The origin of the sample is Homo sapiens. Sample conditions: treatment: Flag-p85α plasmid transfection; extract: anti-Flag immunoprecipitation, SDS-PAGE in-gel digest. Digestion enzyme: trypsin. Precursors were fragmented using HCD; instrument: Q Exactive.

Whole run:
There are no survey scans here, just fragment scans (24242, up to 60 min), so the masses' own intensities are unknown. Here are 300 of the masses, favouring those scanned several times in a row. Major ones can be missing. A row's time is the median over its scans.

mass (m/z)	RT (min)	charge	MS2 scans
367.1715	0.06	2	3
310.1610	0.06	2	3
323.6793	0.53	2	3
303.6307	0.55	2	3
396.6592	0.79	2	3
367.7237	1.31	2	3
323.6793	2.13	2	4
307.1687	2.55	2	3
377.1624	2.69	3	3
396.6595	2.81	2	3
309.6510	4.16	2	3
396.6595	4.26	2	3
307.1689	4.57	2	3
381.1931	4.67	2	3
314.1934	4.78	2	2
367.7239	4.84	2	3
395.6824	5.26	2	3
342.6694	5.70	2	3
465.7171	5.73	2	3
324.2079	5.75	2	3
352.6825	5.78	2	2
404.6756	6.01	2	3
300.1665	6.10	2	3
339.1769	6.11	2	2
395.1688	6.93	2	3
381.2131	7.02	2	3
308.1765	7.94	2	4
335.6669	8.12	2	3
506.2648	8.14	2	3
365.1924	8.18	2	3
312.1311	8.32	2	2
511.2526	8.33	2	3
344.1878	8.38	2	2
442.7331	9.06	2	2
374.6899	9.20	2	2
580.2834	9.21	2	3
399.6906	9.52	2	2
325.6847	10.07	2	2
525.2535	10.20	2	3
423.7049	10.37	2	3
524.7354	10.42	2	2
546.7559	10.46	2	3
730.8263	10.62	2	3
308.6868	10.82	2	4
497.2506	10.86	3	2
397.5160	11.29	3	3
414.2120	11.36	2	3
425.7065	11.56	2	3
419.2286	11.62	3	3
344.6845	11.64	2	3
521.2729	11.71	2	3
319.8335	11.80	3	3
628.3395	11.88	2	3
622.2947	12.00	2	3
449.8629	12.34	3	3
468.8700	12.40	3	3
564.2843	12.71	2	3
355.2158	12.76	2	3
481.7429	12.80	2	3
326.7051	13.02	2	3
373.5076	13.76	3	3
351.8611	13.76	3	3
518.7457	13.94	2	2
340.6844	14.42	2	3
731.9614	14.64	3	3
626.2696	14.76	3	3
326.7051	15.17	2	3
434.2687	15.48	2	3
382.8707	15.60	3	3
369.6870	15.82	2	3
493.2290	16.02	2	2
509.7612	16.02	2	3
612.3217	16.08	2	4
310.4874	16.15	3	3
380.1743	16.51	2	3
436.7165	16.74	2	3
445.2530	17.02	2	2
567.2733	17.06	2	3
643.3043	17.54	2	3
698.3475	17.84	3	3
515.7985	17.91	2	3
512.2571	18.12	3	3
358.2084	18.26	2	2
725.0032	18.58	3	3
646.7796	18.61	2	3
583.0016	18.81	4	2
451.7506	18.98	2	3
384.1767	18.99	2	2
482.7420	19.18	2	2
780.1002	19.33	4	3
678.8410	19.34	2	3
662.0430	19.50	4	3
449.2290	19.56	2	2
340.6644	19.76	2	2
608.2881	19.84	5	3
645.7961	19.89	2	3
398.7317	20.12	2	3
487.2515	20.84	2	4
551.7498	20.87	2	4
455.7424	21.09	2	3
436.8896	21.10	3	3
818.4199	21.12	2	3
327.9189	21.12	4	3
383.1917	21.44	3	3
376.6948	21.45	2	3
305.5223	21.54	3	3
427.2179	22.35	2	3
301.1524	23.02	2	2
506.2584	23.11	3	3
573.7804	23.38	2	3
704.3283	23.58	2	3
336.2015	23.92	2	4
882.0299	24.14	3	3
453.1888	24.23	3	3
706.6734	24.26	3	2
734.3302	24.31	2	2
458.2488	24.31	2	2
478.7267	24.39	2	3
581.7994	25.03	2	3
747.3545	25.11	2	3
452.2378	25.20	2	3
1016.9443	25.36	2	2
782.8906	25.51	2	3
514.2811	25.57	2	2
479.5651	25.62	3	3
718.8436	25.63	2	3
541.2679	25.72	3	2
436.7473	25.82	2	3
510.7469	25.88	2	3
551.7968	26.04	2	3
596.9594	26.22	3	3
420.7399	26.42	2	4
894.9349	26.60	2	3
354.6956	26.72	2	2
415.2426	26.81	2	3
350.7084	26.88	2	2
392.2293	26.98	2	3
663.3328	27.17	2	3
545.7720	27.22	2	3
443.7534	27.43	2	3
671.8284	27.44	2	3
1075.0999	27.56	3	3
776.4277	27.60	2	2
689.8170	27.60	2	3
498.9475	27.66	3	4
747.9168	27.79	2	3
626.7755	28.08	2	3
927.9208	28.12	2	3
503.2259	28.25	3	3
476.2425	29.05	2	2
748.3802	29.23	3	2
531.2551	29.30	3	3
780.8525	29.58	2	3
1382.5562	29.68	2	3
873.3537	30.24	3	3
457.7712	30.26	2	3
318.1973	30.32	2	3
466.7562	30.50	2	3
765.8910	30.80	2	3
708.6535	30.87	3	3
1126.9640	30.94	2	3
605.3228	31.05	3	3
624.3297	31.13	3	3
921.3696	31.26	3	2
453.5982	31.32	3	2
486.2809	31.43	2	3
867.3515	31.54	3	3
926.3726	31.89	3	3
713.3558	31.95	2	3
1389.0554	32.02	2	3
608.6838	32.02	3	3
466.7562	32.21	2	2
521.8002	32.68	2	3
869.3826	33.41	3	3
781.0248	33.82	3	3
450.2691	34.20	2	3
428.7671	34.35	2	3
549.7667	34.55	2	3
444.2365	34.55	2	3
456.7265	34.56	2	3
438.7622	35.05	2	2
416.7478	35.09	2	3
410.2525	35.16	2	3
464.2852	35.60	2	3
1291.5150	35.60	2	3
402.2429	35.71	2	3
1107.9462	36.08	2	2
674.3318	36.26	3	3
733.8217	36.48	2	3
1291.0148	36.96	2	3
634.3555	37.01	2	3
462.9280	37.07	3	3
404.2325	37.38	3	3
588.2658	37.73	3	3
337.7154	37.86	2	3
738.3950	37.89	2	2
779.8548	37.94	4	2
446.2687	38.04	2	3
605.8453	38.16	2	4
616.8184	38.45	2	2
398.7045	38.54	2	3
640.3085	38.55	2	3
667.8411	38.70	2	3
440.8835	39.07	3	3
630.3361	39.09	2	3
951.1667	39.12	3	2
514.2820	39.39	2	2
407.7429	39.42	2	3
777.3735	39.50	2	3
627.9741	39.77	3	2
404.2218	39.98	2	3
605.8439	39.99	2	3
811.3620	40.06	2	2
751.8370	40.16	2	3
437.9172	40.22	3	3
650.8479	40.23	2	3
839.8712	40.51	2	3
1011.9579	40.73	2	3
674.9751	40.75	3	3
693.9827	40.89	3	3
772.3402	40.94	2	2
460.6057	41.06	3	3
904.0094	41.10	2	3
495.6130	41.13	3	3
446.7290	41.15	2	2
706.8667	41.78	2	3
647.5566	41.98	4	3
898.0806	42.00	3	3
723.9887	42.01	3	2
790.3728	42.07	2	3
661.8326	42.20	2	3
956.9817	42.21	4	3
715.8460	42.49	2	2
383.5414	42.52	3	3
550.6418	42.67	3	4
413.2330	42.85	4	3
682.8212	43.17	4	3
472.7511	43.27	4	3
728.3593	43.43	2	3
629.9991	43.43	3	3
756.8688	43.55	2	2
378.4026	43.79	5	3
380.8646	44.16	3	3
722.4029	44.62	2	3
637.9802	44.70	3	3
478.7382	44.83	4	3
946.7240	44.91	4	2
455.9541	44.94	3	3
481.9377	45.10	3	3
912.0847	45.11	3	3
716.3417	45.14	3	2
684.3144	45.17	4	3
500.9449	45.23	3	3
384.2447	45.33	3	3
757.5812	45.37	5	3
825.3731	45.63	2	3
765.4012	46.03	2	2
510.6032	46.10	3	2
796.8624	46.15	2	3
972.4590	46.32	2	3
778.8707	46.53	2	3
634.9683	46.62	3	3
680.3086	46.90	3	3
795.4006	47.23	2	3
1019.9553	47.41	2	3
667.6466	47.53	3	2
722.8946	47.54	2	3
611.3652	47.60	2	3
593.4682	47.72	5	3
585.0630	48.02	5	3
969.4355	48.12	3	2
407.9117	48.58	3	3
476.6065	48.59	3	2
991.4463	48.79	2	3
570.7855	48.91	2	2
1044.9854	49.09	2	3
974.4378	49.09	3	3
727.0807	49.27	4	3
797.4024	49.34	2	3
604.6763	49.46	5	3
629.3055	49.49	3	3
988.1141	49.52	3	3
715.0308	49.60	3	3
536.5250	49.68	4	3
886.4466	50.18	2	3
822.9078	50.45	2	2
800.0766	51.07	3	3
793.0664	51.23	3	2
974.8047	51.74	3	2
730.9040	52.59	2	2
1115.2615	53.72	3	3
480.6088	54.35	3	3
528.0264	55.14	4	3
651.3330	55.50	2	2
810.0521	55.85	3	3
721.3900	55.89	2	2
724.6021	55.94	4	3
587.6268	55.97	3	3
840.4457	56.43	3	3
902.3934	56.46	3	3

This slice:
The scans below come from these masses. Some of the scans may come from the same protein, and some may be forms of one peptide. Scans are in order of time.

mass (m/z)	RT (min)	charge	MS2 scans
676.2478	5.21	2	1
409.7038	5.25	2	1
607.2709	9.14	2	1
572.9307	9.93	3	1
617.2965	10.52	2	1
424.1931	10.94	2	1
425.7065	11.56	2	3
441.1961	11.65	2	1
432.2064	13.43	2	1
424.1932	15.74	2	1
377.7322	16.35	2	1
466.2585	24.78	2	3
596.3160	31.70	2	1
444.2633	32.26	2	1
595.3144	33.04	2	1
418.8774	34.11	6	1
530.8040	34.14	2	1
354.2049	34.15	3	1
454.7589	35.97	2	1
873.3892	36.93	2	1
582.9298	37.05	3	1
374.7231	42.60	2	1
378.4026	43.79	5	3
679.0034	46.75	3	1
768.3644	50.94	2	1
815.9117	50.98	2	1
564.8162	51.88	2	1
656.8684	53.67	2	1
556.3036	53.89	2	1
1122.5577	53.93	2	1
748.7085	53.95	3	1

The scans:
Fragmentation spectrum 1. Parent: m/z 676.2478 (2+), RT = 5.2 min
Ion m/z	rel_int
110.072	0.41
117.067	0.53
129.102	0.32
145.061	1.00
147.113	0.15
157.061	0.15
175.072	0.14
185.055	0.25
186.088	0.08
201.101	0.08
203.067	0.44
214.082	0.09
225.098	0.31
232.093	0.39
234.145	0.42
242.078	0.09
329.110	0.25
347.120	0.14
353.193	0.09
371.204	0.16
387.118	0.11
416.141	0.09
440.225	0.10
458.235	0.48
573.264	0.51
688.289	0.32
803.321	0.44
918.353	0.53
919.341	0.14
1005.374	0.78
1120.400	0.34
Best hit: SGSDSDDDDSHSK, probability 99%
From: Pre-mRNA-processing factor 40 homolog A (PRPF40A, O75400)
Fragment annotation: 147.113 [y1+] | 234.145 [y2+] | 371.204 [y3+] | 458.235 [y4+] | 573.264 [y5+] | 688.289 [y6+] | 803.321 [y7+] | 1005.374 [y9+] | 1120.400 [y10+] | 145.061 [b2+] | 232.093 [b3+] | 347.120 [b4+] | 129.102 [y1-H2O+] | 353.193 [y3-H2O+] | 440.225 [y4-H2O+] | 214.082 [b3-H2O+] | 329.110 [b4-H2O+] | 416.141 [b5-H2O+] | 117.067 [a2+] | 175.072 [int. SD-CO] | 185.055 [int. SD-H2O] | 203.067 [int. SD] | 225.098 [int. SH] | 110.072 [immonium H]

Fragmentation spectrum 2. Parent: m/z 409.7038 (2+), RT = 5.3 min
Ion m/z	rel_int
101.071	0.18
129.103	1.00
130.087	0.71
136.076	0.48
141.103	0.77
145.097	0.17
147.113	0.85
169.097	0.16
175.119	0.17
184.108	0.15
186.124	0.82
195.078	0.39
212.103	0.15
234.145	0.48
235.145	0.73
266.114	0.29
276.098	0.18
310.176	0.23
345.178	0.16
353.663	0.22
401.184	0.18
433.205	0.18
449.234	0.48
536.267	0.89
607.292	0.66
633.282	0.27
Best hit: NPASSQSK, probability 98%
From: GRB2-associated-binding protein 1 (GAB1, Q13480)
Fragment annotation: 147.113 [y1+] | 234.145 [y2+] | 449.234 [y4+] | 536.267 [y5+] | 212.103 [b2+] | 129.103 [y1-H2O+] | 130.087 [y1-NH3+] | 345.178 [y3-NH3+] | 195.078 [b2-NH3+] | 266.114 [b3-NH3+] | 184.108 [a2+] | 141.103 [int. PA-CO] | 169.097 [int. PA] | 101.071 [immonium Q]

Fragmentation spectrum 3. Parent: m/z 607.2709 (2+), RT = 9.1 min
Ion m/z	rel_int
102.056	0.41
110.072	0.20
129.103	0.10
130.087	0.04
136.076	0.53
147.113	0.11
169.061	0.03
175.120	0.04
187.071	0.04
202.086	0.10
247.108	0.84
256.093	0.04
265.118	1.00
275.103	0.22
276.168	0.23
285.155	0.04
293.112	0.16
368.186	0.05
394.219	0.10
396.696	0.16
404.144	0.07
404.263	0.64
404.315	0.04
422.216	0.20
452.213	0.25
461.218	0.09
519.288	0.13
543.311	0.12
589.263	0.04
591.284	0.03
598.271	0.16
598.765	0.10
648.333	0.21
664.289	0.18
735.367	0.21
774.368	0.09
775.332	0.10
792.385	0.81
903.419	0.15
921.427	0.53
Best hit: EYEGSEDTRK, probability 99%
From: Angiomotin (AMOT, Q4VCS5)
Fragment annotation: 147.113 [y1+] | 404.263 [y3+] | 519.288 [y4+] | 648.333 [y5+] | 735.367 [y6+] | 368.186 [y6++] | 792.385 [y7+] | 396.696 [y7++] | 921.427 [y8+] | 461.218 [y8++] | 293.112 [b2+] | 129.103 [y1-H2O+] | 130.087 [y1-NH3+] | 774.368 [y7-H2O+] | 903.419 [y8-H2O+] | 452.213 [y8-H2O++] | 275.103 [b2-H2O+] | 404.144 [b3-H2O+] | 102.056 [a1+] | 265.118 [a2+] | 598.271 [precursor-H2O++] | 169.061 [int. EG-H2O] | 187.071 [int. EG] | 136.076 [immonium Y]

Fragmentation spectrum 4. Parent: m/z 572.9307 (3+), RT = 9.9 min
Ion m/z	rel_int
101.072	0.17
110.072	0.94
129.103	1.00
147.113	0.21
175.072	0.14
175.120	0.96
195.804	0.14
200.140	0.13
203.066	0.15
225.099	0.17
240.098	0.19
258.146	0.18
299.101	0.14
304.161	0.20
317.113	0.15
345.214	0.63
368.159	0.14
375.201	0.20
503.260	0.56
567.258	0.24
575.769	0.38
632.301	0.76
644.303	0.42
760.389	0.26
Best hit: DSNLHSSTDKEQAER, probability 99%
From: MAP7 domain-containing protein 3 (MAP7D3, Q8IWC1)
Fragment annotation: 175.120 [y1+] | 304.161 [y2+] | 375.201 [y3+] | 503.260 [y4+] | 632.301 [y5+] | 760.389 [y6+] | 575.769 [y10++] | 644.303 [y11++] | 203.066 [b2+] | 317.113 [b3+] | 567.258 [b5+] | 299.101 [b3-H2O+] | 175.072 [a2+] | 225.099 [int. HS] | 258.146 [int. KE] | 101.072 [immonium Q] | 110.072 [immonium H]

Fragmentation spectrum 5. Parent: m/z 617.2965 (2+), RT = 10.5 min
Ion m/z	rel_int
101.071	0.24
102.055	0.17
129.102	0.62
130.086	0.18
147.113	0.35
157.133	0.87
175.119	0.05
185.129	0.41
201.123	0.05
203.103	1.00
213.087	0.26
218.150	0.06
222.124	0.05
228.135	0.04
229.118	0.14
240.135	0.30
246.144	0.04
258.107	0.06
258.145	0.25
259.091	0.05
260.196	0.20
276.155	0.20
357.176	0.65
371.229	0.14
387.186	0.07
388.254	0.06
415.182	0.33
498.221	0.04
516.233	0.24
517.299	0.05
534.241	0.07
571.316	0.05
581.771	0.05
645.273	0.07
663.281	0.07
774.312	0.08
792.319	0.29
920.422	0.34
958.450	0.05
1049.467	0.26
Best hit: ALEKEEEEEK, probability 99%
From: Pre-mRNA-processing factor 40 homolog A (PRPF40A, O75400)
Fragment annotation: 147.113 [y1+] | 276.155 [y2+] | 534.241 [y4+] | 663.281 [y5+] | 792.319 [y6+] | 920.422 [y7+] | 1049.467 [y8+] | 581.771 [y9++] | 185.129 [b2+] | 571.316 [b5+] | 958.450 [b8+] | 129.102 [y1-H2O+] | 130.086 [y1-NH3+] | 258.145 [y2-H2O+] | 387.186 [y3-H2O+] | 516.233 [y4-H2O+] | 645.273 [y5-H2O+] | 774.312 [y6-H2O+] | 157.133 [a2+] | 259.091 [int. EE] | 371.229 [int. LEK] | 102.055 [immonium E]

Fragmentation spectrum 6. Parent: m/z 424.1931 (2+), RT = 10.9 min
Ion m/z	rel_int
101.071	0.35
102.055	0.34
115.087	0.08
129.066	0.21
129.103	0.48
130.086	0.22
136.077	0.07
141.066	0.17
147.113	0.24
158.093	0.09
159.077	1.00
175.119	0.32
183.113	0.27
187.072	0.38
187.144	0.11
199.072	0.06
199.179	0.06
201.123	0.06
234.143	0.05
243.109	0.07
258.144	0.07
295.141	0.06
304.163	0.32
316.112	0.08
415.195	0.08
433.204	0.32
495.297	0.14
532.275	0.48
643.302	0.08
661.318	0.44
Best hit: DAEVEER, probability 99%
From: DNA-binding protein SMUBP-2 (IGHMBP2, P38935)
Fragment annotation: 175.119 [y1+] | 304.163 [y2+] | 433.204 [y3+] | 532.275 [y4+] | 661.318 [y5+] | 187.072 [b2+] | 316.112 [b3+] | 158.093 [y1-NH3+] | 643.302 [y5-H2O+] | 159.077 [a2+] | 415.195 [precursor-H2O++] | 102.055 [immonium E]

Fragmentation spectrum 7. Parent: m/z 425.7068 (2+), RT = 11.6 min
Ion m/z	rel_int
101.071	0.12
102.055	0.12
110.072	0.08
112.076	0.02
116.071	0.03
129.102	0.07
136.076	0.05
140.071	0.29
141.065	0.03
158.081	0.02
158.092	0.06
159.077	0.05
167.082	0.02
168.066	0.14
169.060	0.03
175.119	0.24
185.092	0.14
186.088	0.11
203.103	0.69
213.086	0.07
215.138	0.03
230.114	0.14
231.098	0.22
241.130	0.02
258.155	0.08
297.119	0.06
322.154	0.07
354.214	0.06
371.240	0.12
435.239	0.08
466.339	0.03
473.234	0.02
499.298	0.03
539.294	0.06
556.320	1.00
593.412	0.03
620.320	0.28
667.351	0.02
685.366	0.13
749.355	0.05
Best hit: TEGQLM[+15.9949]R, probability 99%
From: Angiomotin (AMOT, Q4VCS5)
Fragment annotation: 175.119 [y1+] | 322.154 [y2+] | 435.239 [y3+] | 620.320 [y5+] | 749.355 [y6+] | 231.098 [b2+] | 158.092 [y1-NH3+] | 258.155 [y2-CH4SO+] | 371.240 [y3-CH4SO+] | 499.298 [y4-CH4SO+] | 556.320 [y5-CH4SO+] | 685.366 [y6-CH4SO+] | 213.086 [b2-H2O+] | 203.103 [a2+] | 101.071 [immonium Q] | 102.055 [immonium E]

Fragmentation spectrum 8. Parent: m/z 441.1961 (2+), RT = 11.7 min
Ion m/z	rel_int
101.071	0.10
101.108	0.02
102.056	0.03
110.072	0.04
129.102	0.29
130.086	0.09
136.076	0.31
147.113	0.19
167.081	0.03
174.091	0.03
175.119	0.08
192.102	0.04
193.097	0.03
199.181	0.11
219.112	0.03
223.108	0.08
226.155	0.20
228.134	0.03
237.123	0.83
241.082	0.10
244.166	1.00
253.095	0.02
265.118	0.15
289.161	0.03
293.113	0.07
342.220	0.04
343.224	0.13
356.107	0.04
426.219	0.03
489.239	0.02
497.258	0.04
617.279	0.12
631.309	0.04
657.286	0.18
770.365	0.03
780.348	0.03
Best hit: TYEEDPK, probability 95%
From: ATP-dependent RNA helicase DHX29 (DHX29, Q7Z478)
Fragment annotation: 147.113 [y1+] | 244.166 [y2+] | 617.279 [y5+] | 780.348 [y6+] | 265.118 [b2+] | 129.102 [y1-H2O+] | 130.086 [y1-NH3+] | 226.155 [y2-H2O+] | 237.123 [a2+] | 293.113 [int. YE] | 101.108 [immonium K] | 102.056 [immonium E] | 136.076 [immonium Y]

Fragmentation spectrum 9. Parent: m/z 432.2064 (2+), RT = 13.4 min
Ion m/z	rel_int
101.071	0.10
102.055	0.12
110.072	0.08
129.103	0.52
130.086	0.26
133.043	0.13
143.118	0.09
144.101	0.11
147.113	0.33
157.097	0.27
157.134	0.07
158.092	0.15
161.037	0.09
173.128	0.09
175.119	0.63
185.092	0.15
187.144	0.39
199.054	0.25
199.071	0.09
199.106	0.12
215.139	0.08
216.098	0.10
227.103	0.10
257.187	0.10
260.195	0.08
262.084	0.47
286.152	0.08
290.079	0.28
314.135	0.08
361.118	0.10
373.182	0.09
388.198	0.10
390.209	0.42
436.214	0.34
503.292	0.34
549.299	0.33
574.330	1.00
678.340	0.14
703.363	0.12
Best hit: C[+57.0215]EALSQR, probability 99%
From: MAP7 domain-containing protein 3 (MAP7D3, Q8IWC1)
Fragment annotation: 175.119 [y1+] | 390.209 [y3+] | 503.292 [y4+] | 574.330 [y5+] | 703.363 [y6+] | 290.079 [b2+] | 361.118 [b3+] | 158.092 [y1-NH3+] | 286.152 [y2-NH3+] | 373.182 [y3-NH3+] | 133.043 [a1+] | 262.084 [a2+] | 216.098 [int. SQ] | 101.071 [immonium Q] | 102.055 [immonium E]
Likely also present: SPELSSSR (2+), giving 185.092 [b2+] | 314.135 [b3+] | 436.214 [y4+] | 549.299 [y5+] | 678.340 [y6+]

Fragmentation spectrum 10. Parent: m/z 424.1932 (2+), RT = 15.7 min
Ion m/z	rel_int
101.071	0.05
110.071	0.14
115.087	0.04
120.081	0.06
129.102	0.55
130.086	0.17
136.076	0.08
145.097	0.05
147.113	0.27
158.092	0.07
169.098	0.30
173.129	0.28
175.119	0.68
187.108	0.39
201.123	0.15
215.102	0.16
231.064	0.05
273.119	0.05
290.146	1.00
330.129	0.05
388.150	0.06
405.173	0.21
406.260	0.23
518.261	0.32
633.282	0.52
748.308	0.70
Best hit: VDDIDDR, probability 99%
From: Unconventional myosin-Ie (MYO1E, Q12965) (or a close relative)
Fragment annotation: 175.119 [y1+] | 290.146 [y2+] | 405.173 [y3+] | 518.261 [y4+] | 633.282 [y5+] | 748.308 [y6+] | 215.102 [b2+] | 330.129 [b3+] | 158.092 [y1-NH3+] | 273.119 [y2-NH3+] | 388.150 [y3-NH3+] | 187.108 [a2+]

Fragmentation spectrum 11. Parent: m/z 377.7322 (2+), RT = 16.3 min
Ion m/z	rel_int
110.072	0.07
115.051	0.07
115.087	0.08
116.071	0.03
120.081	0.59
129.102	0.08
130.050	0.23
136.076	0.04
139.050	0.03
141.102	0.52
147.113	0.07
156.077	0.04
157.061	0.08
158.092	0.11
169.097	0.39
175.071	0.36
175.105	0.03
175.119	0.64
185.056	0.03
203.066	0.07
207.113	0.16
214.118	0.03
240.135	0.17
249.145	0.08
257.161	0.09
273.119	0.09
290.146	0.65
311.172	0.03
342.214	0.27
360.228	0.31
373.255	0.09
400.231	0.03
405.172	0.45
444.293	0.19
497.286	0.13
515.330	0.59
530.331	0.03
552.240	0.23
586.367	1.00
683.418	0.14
Best hit: APAAAVVR, probability 99%
From: ATP-dependent RNA helicase DHX29 (DHX29, Q7Z478)
Fragment annotation: 175.119 [y1+] | 373.255 [y3+] | 444.293 [y4+] | 515.330 [y5+] | 586.367 [y6+] | 683.418 [y7+] | 342.214 [y7++] | 169.097 [b2+] | 240.135 [b3+] | 311.172 [b4+] | 158.092 [y1-NH3+] | 257.161 [y2-NH3+] | 141.102 [a2+] | 214.118 [int. AAA]

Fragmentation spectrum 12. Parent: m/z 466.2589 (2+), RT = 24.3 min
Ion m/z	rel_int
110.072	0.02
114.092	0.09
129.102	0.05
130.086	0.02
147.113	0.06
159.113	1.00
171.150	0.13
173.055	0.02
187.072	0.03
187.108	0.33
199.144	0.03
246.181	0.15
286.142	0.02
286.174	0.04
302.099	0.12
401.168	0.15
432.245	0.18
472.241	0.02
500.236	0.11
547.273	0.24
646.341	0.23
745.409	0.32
Best hit: SVVEEIQK, probability 90%
From: FYVE, RhoGEF and PH domain-containing protein 4 (FGD4, Q96M96)
Fragment annotation: 147.113 [y1+] | 646.341 [y5+] | 745.409 [y6+] | 187.108 [b2+] | 286.174 [b3+] | 129.102 [y1-H2O+] | 130.086 [y1-NH3+] | 159.113 [a2+] | 171.150 [int. VV-CO] | 199.144 [int. VV] | 500.236 [int. EEIQ]

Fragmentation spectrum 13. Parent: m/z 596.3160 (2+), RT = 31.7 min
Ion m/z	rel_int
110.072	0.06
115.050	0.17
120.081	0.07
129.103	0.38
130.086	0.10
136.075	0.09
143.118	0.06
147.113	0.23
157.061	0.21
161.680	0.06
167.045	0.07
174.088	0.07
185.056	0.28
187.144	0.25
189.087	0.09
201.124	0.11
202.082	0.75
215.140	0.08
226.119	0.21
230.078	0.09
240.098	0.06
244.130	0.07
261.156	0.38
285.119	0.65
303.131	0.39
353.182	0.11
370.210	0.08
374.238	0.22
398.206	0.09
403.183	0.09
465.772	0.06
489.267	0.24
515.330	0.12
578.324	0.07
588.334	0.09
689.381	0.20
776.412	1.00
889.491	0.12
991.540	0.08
Best hit: SNTISTVDLNK, probability 99%
From: GRB2-associated-binding protein 1 (GAB1, Q13480)
Fragment annotation: 147.113 [y1+] | 261.156 [y2+] | 374.238 [y3+] | 489.267 [y4+] | 588.334 [y5+] | 689.381 [y6+] | 776.412 [y7+] | 889.491 [y8+] | 202.082 [b2+] | 303.131 [b3+] | 129.103 [y1-H2O+] | 130.086 [y1-NH3+] | 244.130 [y2-NH3+] | 185.056 [b2-NH3+] | 285.119 [b3-H2O+] | 398.206 [b4-H2O+] | 174.088 [a2+] | 187.144 [int. TI-CO] | 189.087 [int. ST] | 201.124 [int. IS] | 215.140 [int. TI] | 403.183 [int. STVD]

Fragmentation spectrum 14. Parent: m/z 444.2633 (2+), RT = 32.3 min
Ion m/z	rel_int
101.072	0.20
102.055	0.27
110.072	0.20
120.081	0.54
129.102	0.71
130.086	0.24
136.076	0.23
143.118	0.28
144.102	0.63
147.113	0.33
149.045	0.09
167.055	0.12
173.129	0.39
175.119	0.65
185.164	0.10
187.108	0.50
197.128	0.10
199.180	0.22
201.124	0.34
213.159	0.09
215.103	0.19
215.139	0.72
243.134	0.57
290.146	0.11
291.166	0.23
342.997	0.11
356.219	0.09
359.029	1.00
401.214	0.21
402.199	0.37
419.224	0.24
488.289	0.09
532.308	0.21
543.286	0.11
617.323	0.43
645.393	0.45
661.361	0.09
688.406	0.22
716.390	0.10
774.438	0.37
Best hit: IELIQGSK, probability 99%
From: Phosphatidylinositol 4,5-bisphosphate 3-kinase catalytic subunit delta isoform (PIK3CD, O00329)
Fragment annotation: 147.113 [y1+] | 291.166 [y3+] | 419.224 [y4+] | 532.308 [y5+] | 645.393 [y6+] | 774.438 [y7+] | 243.134 [b2+] | 356.219 [b3+] | 129.102 [y1-H2O+] | 130.086 [y1-NH3+] | 401.214 [y4-H2O+] | 402.199 [y4-NH3+] | 215.139 [a2+] | 101.072 [immonium Q] | 102.055 [immonium E]

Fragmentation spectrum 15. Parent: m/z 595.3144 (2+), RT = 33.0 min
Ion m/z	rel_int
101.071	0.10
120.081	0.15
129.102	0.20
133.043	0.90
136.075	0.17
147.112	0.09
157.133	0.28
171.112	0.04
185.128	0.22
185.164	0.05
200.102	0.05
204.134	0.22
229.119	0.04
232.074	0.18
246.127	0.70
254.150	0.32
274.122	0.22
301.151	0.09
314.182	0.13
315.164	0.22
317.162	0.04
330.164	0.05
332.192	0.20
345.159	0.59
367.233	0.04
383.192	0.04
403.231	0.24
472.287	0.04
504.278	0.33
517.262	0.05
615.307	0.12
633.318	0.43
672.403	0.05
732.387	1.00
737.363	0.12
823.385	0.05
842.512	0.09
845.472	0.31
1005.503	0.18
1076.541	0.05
Best hit: LAC[+57.0215]IVETAQGK, probability 99%
From: ATP-dependent RNA helicase DHX29 (DHX29, Q7Z478)
Fragment annotation: 147.112 [y1+] | 204.134 [y2+] | 332.192 [y3+] | 403.231 [y4+] | 504.278 [y5+] | 633.318 [y6+] | 317.162 [y6++] | 732.387 [y7+] | 845.472 [y8+] | 1005.503 [y9+] | 1076.541 [y10+] | 185.128 [b2+] | 345.159 [b3+] | 129.102 [y1-H2O+] | 314.182 [y3-H2O+] | 315.164 [y3-NH3+] | 615.307 [y6-H2O+] | 157.133 [a2+] | 200.102 [int. AQ] | 229.119 [int. VE] | 232.074 [int. AC[+57.0215]] | 246.127 [int. C[+57.0215]I-CO] | 274.122 [int. C[+57.0215]I] | 301.151 [int. TAQ] | 330.164 [int. VET] | 101.071 [immonium Q] | 133.043 [immonium C(cam)]

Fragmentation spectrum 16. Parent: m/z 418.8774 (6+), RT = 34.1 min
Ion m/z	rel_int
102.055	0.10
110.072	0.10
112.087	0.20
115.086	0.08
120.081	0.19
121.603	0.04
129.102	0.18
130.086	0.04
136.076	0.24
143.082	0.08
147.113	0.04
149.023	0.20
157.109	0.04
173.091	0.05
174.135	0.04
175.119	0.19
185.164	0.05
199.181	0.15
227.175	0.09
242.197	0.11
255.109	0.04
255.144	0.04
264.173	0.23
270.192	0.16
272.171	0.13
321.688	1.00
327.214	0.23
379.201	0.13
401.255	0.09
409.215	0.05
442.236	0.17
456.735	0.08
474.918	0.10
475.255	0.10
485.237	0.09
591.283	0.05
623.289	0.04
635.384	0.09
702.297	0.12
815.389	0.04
Best hit: no confident match

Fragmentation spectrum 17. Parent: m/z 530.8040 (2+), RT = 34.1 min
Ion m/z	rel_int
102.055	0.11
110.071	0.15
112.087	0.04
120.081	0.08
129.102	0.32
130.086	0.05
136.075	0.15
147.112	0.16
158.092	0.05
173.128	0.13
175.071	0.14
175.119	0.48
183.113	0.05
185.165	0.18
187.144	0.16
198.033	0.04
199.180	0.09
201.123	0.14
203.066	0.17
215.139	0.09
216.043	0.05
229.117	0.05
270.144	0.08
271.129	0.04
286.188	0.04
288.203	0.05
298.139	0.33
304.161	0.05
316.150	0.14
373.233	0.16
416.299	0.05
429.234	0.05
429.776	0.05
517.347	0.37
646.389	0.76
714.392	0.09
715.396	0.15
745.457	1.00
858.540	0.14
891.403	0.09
Best hit: DSIVETLKR, probability 99%
From: ATP-dependent RNA helicase DHX29 (DHX29, Q7Z478)
Fragment annotation: 175.119 [y1+] | 416.299 [y3+] | 517.347 [y4+] | 646.389 [y5+] | 745.457 [y6+] | 373.233 [y6++] | 858.540 [y7+] | 429.776 [y7++] | 203.066 [b2+] | 316.150 [b3+] | 158.092 [y1-NH3+] | 286.188 [y2-NH3+] | 298.139 [b3-H2O+] | 175.071 [a2+] | 173.128 [int. SI-CO] | 183.113 [int. SI-H2O] | 187.144 [int. TL-CO] | 201.123 [int. SI] | 215.139 [int. TL] | 229.117 [int. VE] | 429.234 [int. SIVE] | 102.055 [immonium E] | 112.087 [immonium R-NH3]

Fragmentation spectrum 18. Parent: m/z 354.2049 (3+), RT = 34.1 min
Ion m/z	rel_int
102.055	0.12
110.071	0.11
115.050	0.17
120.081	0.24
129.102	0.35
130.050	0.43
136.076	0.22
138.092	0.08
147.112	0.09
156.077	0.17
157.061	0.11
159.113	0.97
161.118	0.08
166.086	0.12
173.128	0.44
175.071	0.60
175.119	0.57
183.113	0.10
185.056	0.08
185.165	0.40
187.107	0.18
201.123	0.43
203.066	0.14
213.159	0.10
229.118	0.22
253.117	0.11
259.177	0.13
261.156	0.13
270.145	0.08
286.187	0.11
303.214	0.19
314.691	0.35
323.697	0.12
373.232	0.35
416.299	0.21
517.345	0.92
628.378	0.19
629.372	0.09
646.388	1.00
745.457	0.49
The same neutral mass as scan 17, in a different charge state and at about the same time. Recurring here: scan 17's b2+, y1+, y3+, y4+, y5+, y6+ and y6++.
Best hit: DSIVETLKR, probability 99%
From: ATP-dependent RNA helicase DHX29 (DHX29, Q7Z478)
Fragment annotation: 175.119 [y1+] | 303.214 [y2+] | 416.299 [y3+] | 517.345 [y4+] | 259.177 [y4++] | 646.388 [y5+] | 323.697 [y5++] | 745.457 [y6+] | 373.232 [y6++] | 203.066 [b2+] | 286.187 [y2-NH3+] | 628.378 [y5-H2O+] | 314.691 [y5-H2O++] | 185.056 [b2-H2O+] | 175.071 [a2+] | 173.128 [int. SI-CO] | 183.113 [int. SI-H2O] | 185.165 [int. IV-CO] | 201.123 [int. SI] | 213.159 [int. IV] | 229.118 [int. VE] | 102.055 [immonium E]

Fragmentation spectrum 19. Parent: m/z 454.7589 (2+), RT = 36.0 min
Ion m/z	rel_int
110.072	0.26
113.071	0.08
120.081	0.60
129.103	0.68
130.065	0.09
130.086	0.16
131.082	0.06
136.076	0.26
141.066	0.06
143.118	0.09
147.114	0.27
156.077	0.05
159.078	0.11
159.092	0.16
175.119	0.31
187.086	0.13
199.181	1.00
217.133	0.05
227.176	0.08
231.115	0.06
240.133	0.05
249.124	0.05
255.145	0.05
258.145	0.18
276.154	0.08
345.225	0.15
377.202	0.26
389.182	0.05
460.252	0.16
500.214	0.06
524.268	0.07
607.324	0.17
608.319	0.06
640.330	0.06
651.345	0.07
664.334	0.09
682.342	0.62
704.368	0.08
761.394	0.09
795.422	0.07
Best hit: LIGTFTEK, probability 99%
From: Nucleolar MIF4G domain-containing protein 1 (NOM1, Q5C9Z4)
Fragment annotation: 147.114 [y1+] | 276.154 [y2+] | 377.202 [y3+] | 524.268 [y4+] | 682.342 [y6+] | 795.422 [y7+] | 227.176 [b2+] | 129.103 [y1-H2O+] | 130.086 [y1-NH3+] | 258.145 [y2-H2O+] | 664.334 [y6-H2O+] | 199.181 [a2+] | 131.082 [int. GT-CO] | 141.066 [int. GT-H2O] | 159.078 [int. GT] | 249.124 [int. TF] | 120.081 [immonium F]
Likely also present: M[+15.9949]GPFDVAR (2+), giving 175.119 [y1+] | 345.225 [y3+] | 460.252 [y4+] | 704.368 [y6+] | 761.394 [y7+]

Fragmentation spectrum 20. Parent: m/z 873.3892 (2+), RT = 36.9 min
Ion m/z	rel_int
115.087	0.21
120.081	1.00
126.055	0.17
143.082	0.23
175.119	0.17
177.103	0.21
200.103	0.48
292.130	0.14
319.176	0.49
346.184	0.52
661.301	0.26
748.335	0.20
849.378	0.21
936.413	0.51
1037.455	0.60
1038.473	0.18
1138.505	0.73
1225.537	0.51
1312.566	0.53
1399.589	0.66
Best hit: AAGFSSSTTSTSWEGNR, probability 99%
From: ATP-dependent RNA helicase DHX29 (DHX29, Q7Z478)
Fragment annotation: 175.119 [y1+] | 346.184 [y3+] | 661.301 [y5+] | 748.335 [y6+] | 849.378 [y7+] | 936.413 [y8+] | 1037.455 [y9+] | 1138.505 [y10+] | 1225.537 [y11+] | 1312.566 [y12+] | 1399.589 [y13+] | 143.082 [b2+] | 200.103 [b3+] | 115.087 [a2+] | 120.081 [immonium F]

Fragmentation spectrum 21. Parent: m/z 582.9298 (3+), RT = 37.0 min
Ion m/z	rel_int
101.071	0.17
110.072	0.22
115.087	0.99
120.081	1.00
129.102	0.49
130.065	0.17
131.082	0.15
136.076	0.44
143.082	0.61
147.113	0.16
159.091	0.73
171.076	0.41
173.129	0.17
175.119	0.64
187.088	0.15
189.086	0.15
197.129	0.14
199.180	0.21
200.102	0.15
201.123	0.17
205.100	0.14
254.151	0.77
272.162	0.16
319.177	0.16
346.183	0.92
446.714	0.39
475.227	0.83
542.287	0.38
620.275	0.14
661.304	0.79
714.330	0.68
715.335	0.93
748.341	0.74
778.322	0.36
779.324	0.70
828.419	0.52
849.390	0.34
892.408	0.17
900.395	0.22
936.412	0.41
Best hit: AAGFSSSTTSTSWEGNR with an M+1 precursor, probability 99%
From: ATP-dependent RNA helicase DHX29 (DHX29, Q7Z478)
Fragment annotation: 175.119 [y1+] | 346.183 [y3+] | 475.227 [y4+] | 661.304 [y5+] | 748.341 [y6+] | 849.390 [y7+] | 936.412 [y8+] | 143.082 [b2+] | 200.102 [b3+] | 115.087 [a2+] | 171.076 [int. ST-H2O] | 189.086 [int. ST] | 120.081 [immonium F] | 159.091 [immonium W]

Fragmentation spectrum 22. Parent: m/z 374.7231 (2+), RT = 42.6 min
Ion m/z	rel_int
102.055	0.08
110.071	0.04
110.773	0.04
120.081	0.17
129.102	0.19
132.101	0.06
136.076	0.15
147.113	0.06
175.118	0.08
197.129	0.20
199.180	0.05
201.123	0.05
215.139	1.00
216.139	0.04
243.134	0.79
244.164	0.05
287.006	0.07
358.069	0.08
Best hit: none found

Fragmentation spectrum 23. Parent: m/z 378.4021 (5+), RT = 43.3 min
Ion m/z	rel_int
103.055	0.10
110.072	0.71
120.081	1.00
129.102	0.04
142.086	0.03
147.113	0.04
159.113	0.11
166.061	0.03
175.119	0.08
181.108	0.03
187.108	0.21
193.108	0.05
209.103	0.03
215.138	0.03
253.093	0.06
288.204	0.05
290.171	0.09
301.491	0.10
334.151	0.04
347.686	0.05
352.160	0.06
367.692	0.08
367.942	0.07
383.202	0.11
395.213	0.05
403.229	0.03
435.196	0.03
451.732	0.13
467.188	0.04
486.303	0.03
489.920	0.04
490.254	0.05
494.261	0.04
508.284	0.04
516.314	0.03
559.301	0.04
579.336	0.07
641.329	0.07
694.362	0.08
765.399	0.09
Best hit: no reliable match

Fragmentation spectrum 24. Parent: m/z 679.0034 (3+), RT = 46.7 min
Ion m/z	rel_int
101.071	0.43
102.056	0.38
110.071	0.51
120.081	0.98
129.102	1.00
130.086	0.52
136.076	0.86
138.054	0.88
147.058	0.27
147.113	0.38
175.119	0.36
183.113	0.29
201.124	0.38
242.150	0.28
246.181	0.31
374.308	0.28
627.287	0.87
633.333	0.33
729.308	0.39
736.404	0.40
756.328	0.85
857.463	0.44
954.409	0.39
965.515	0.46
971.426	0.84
Best hit: [+57.0215]-GHVFEESQVAGTPM[+15.9949]FVVK, probability 35%
From: Elongation factor 2 (EEF2, P13639), if the peptide is right
Fragment annotation: 147.113 [y1+] | 246.181 [y2+] | 736.404 [y6+] | 965.515 [y9+] | 627.287 [b5+] | 756.328 [b6+] | 971.426 [b8+] | 129.102 [y1-H2O+] | 130.086 [y1-NH3+] | 101.071 [immonium Q] | 102.056 [immonium E] | 110.071 [immonium H] | 120.081 [immonium F]

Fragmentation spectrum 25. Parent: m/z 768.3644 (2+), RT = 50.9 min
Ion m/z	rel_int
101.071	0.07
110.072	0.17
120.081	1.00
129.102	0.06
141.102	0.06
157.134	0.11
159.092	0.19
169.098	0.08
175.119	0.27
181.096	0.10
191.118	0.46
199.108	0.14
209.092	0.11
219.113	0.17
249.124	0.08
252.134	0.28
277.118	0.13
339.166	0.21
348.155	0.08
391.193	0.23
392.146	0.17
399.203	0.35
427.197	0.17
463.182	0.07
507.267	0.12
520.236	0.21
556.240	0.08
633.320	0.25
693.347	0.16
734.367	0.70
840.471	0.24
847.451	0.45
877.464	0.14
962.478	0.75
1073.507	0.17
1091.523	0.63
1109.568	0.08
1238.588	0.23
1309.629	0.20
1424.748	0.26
Best hit: EPAFEDITLESER, probability 99%
From: Pre-mRNA-processing factor 40 homolog A (PRPF40A, O75400)
Fragment annotation: 175.119 [y1+] | 391.193 [y3+] | 520.236 [y4+] | 633.320 [y5+] | 734.367 [y6+] | 847.451 [y7+] | 962.478 [y8+] | 1091.523 [y9+] | 1238.588 [y10+] | 1309.629 [y11+] | 1073.507 [y9-H2O+] | 209.092 [b2-H2O+] | 427.197 [b4-H2O+] | 556.240 [b5-H2O+] | 199.108 [a2+] | 141.102 [int. PA-CO] | 169.098 [int. PA] | 191.118 [int. AF-CO] | 219.113 [int. AF] | 249.124 [int. FE-CO] | 277.118 [int. FE] | 348.155 [int. AFE] | 392.146 [int. FED] | 463.182 [int. AFED] | 120.081 [immonium F]

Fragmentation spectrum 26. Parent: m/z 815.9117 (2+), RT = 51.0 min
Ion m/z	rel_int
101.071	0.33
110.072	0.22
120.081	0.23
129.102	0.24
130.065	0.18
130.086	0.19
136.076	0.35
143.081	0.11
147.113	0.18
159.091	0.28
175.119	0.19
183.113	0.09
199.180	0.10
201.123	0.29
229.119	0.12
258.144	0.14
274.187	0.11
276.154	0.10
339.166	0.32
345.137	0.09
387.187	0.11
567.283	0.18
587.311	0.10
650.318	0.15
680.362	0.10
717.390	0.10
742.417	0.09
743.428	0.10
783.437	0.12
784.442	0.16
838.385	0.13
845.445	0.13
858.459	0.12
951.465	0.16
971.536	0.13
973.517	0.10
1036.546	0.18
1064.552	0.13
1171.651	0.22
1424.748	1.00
Best hit: DLQTHGWLLYQEK, probability 99%
From: ATP-dependent RNA helicase DHX29 (DHX29, Q7Z478)
Fragment annotation: 147.113 [y1+] | 276.154 [y2+] | 567.283 [y4+] | 680.362 [y5+] | 1036.546 [y8+] | 587.311 [y9++] | 229.119 [b2+] | 838.385 [b7+] | 951.465 [b8+] | 1064.552 [b9+] | 129.102 [y1-H2O+] | 130.086 [y1-NH3+] | 258.144 [y2-H2O+] | 387.187 [y3-NH3+] | 339.166 [b3-H2O+] | 201.123 [a2+] | 101.071 [immonium Q] | 110.072 [immonium H] | 136.076 [immonium Y] | 159.091 [immonium W]

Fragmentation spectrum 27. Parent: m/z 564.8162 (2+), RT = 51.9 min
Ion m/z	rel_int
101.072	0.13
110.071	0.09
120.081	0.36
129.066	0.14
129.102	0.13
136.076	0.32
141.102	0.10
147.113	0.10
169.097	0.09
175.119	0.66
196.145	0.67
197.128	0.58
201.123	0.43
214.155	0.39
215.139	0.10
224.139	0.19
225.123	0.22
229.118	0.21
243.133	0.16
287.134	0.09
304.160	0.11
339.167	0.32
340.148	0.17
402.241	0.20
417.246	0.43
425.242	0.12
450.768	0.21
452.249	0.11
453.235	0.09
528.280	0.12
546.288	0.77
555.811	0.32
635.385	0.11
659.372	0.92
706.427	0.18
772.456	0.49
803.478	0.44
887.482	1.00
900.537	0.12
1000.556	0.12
Best hit: QLDLLELER, probability 99%
From: DNA-binding protein SMUBP-2 (IGHMBP2, P38935)
Fragment annotation: 175.119 [y1+] | 304.160 [y2+] | 417.246 [y3+] | 546.288 [y4+] | 659.372 [y5+] | 772.456 [y6+] | 887.482 [y7+] | 287.134 [y2-NH3+] | 528.280 [y4-H2O+] | 224.139 [b2-H2O+] | 225.123 [b2-NH3+] | 339.167 [b3-H2O+] | 340.148 [b3-NH3+] | 452.249 [b4-H2O+] | 453.235 [b4-NH3+] | 101.072 [a1+] | 214.155 [a2+] | 555.811 [precursor-H2O++] | 201.123 [int. LD-CO] | 215.139 [int. LE-CO] | 229.118 [int. LD] | 243.133 [int. LE]

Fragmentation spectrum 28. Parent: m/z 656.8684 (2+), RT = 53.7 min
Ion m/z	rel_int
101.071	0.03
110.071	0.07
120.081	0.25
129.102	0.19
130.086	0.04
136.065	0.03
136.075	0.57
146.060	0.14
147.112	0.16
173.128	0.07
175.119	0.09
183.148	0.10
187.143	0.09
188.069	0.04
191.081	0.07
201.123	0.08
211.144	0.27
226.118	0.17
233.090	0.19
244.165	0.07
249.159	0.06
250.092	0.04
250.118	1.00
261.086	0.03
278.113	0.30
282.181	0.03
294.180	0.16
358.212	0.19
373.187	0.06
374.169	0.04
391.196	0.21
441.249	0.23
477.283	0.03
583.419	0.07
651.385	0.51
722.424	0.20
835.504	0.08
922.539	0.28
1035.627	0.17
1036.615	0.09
Best hit: NYLSLAPLFFK, probability 99%
From: AP-3 complex subunit delta-1 (AP3D1, O14617)
Fragment annotation: 147.112 [y1+] | 294.180 [y2+] | 441.249 [y3+] | 651.385 [y5+] | 722.424 [y6+] | 835.504 [y7+] | 922.539 [y8+] | 1035.627 [y9+] | 278.113 [b2+] | 391.196 [b3+] | 129.102 [y1-H2O+] | 130.086 [y1-NH3+] | 261.086 [b2-NH3+] | 373.187 [b3-H2O+] | 374.169 [b3-NH3+] | 250.118 [a2+] | 173.128 [int. LS-CO] | 183.148 [int. PL-CO] | 201.123 [int. LS] | 211.144 [int. PL] | 282.181 [int. LAP] | 358.212 [int. PLF] | 120.081 [immonium F] | 136.075 [immonium Y]

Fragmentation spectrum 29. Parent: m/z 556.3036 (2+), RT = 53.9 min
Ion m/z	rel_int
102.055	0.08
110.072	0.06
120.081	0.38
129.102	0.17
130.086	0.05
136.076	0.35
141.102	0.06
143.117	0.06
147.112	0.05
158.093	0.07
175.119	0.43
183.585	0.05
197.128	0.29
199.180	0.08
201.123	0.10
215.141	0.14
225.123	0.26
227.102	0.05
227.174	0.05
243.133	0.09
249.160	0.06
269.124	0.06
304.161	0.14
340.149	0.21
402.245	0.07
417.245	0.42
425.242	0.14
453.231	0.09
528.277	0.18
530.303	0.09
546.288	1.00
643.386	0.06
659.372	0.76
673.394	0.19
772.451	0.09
Relative to scan 27, the neutral mass is about 17.03 Da lighter. The peaks in common include that scan's y1+, y2+, y3+, y4+, y5+ and y6+.
Best hit: [-17.0265]-QLDLLELER, probability 99%
From: DNA-binding protein SMUBP-2 (IGHMBP2, P38935)
Fragment annotation: 175.119 [y1+] | 304.161 [y2+] | 417.245 [y3+] | 546.288 [y4+] | 659.372 [y5+] | 772.451 [y6+] | 225.123 [b2+] | 340.149 [b3+] | 453.231 [b4+] | 158.093 [y1-NH3+] | 528.277 [y4-H2O+] | 197.128 [a2+] | 199.180 [int. LL-CO] | 227.174 [int. LL] | 243.133 [int. LE] | 102.055 [immonium E]

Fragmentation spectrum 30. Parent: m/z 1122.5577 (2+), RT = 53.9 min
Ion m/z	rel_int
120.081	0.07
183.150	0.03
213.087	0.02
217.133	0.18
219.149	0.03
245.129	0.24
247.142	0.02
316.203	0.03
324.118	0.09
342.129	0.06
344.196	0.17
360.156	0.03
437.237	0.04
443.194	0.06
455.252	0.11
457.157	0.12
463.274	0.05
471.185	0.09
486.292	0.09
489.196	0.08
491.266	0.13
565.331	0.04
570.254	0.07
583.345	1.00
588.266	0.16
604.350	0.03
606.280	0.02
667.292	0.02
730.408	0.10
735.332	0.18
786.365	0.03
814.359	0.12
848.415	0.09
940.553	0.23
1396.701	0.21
Best hit: EDPFVFIPEDDPLFPPIEK, probability 99%
From: RNA cytosine C(5)-methyltransferase NSUN2 (NSUN2, Q08J23)
Fragment annotation: 486.292 [y4+] | 583.345 [y5+] | 730.408 [y6+] | 940.553 [y8+] | 1396.701 [y12+] | 342.129 [b3+] | 489.196 [b4+] | 588.266 [b5+] | 735.332 [b6+] | 848.415 [b7+] | 565.331 [y5-H2O+] | 324.118 [b3-H2O+] | 471.185 [b4-H2O+] | 570.254 [b5-H2O+] | 213.087 [int. DP] | 217.133 [int. PF-CO] | 219.149 [int. FV-CO] | 245.129 [int. PF] | 247.142 [int. FV] | 344.196 [int. PFV] | 360.156 [int. DPF] | 437.237 [int. PPIE] | 457.157 [int. PEDD] | 491.266 [int. PFVF] | 604.350 [int. PFVFI] | 667.292 [int. PEDDPL] | 120.081 [immonium F]

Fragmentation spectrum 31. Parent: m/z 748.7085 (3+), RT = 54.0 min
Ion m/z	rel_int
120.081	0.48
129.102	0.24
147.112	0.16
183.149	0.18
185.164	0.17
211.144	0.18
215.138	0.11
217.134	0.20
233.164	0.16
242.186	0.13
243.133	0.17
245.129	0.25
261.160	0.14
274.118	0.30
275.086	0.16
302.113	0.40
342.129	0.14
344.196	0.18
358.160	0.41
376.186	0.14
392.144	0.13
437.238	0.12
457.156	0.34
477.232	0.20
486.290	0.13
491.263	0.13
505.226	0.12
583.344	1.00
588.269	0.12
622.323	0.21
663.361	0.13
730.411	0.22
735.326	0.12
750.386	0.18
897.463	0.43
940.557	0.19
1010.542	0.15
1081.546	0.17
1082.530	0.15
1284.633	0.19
The same neutral mass as scan 30, in a different charge state and at about the same time. Shared peaks include that scan's b3+, b5+, b6+, y4+, y5+, y6+ and y8+.
Best hit: EDPFVFIPEDDPLFPPIEK, probability 90%
From: RNA cytosine C(5)-methyltransferase NSUN2 (NSUN2, Q08J23)
Fragment annotation: 147.112 [y1+] | 486.290 [y4+] | 583.344 [y5+] | 730.411 [y6+] | 940.557 [y8+] | 342.129 [b3+] | 588.269 [b5+] | 735.326 [b6+] | 129.102 [y1-H2O+] | 344.196 [int. PFV] | 437.238 [int. PPIE] | 457.156 [int. PEDD] | 491.263 [int. PFVF] | 120.081 [immonium F]

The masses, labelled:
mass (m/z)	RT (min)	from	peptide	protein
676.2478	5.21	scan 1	SGSDSDDDDSHSK	PRPF40A
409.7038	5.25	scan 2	NPASSQSK	GAB1
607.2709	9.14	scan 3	EYEGSEDTRK	AMOT
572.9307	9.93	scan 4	DSNLHSSTDKEQAER	MAP7D3
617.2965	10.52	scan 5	ALEKEEEEEK	PRPF40A
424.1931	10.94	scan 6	DAEVEER	IGHMBP2
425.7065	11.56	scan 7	TEGQLM[+15.9949]R	AMOT
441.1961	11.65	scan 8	TYEEDPK	DHX29
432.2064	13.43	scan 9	C[+57.0215]EALSQR	MAP7D3
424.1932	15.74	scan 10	VDDIDDR	MYO1E (or a close relative)
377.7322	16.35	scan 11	APAAAVVR	DHX29
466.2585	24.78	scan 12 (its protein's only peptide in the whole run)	SVVEEIQK	FGD4 (rests on one peptide)
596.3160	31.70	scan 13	SNTISTVDLNK	GAB1
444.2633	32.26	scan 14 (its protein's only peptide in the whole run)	IELIQGSK	PIK3CD (rests on one peptide)
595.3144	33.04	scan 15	LAC[+57.0215]IVETAQGK	DHX29
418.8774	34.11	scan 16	unassigned	-
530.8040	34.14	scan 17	DSIVETLKR	DHX29
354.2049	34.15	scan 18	DSIVETLKR	DHX29
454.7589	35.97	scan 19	LIGTFTEK	NOM1
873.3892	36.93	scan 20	AAGFSSSTTSTSWEGNR	DHX29
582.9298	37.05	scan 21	AAGFSSSTTSTSWEGNR with an M+1 precursor	DHX29
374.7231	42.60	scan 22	unassigned	-
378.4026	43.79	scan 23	unassigned	-
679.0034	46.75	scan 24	[+57.0215]-GHVFEESQVAGTPM[+15.9949]FVVK (only a guess)	EEF2, if the peptide is right
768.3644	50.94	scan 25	EPAFEDITLESER	PRPF40A
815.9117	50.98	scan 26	DLQTHGWLLYQEK	DHX29
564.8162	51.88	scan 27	QLDLLELER	IGHMBP2
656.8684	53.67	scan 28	NYLSLAPLFFK	AP3D1
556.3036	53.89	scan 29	[-17.0265]-QLDLLELER	IGHMBP2
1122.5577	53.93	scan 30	EDPFVFIPEDDPLFPPIEK	NSUN2
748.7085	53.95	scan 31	EDPFVFIPEDDPLFPPIEK	NSUN2

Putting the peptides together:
- Scans 1, 5 and 25: 3 peptides of Pre-mRNA-processing factor 40 homolog A (PRPF40A, O75400). These scans cover residues 587-596, 777-789 and 830-842 of its 957 residues.
- Scans 2 and 13: 2 peptides of GRB2-associated-binding protein 1 (GAB1, Q13480). These scans cover residues 222-229 and 385-395 of its 694 residues.
- Scans 3 and 7: 2 peptides of Angiomotin (AMOT, Q4VCS5). These scans cover residues 274-280 and 526-535 of its 1084 residues.
- Scans 4 and 9: 2 peptides of MAP7 domain-containing protein 3 (MAP7D3, Q8IWC1). These scans cover residues 228-242 and 572-578 of its 876 residues.
- Scans 6, 27 and 29: 2 peptides of DNA-binding protein SMUBP-2 (IGHMBP2, P38935). These scans cover residues 13-28 of its 993 residues.
- Scans 8, 11, 15, 17, 18, 20, 21 and 26: 6 peptides of ATP-dependent RNA helicase DHX29 (DHX29, Q7Z478). These scans cover residues 10-17, 209-215, 579-587, 1187-1203, 1243-1253 and 1264-1276 of its 1369 residues.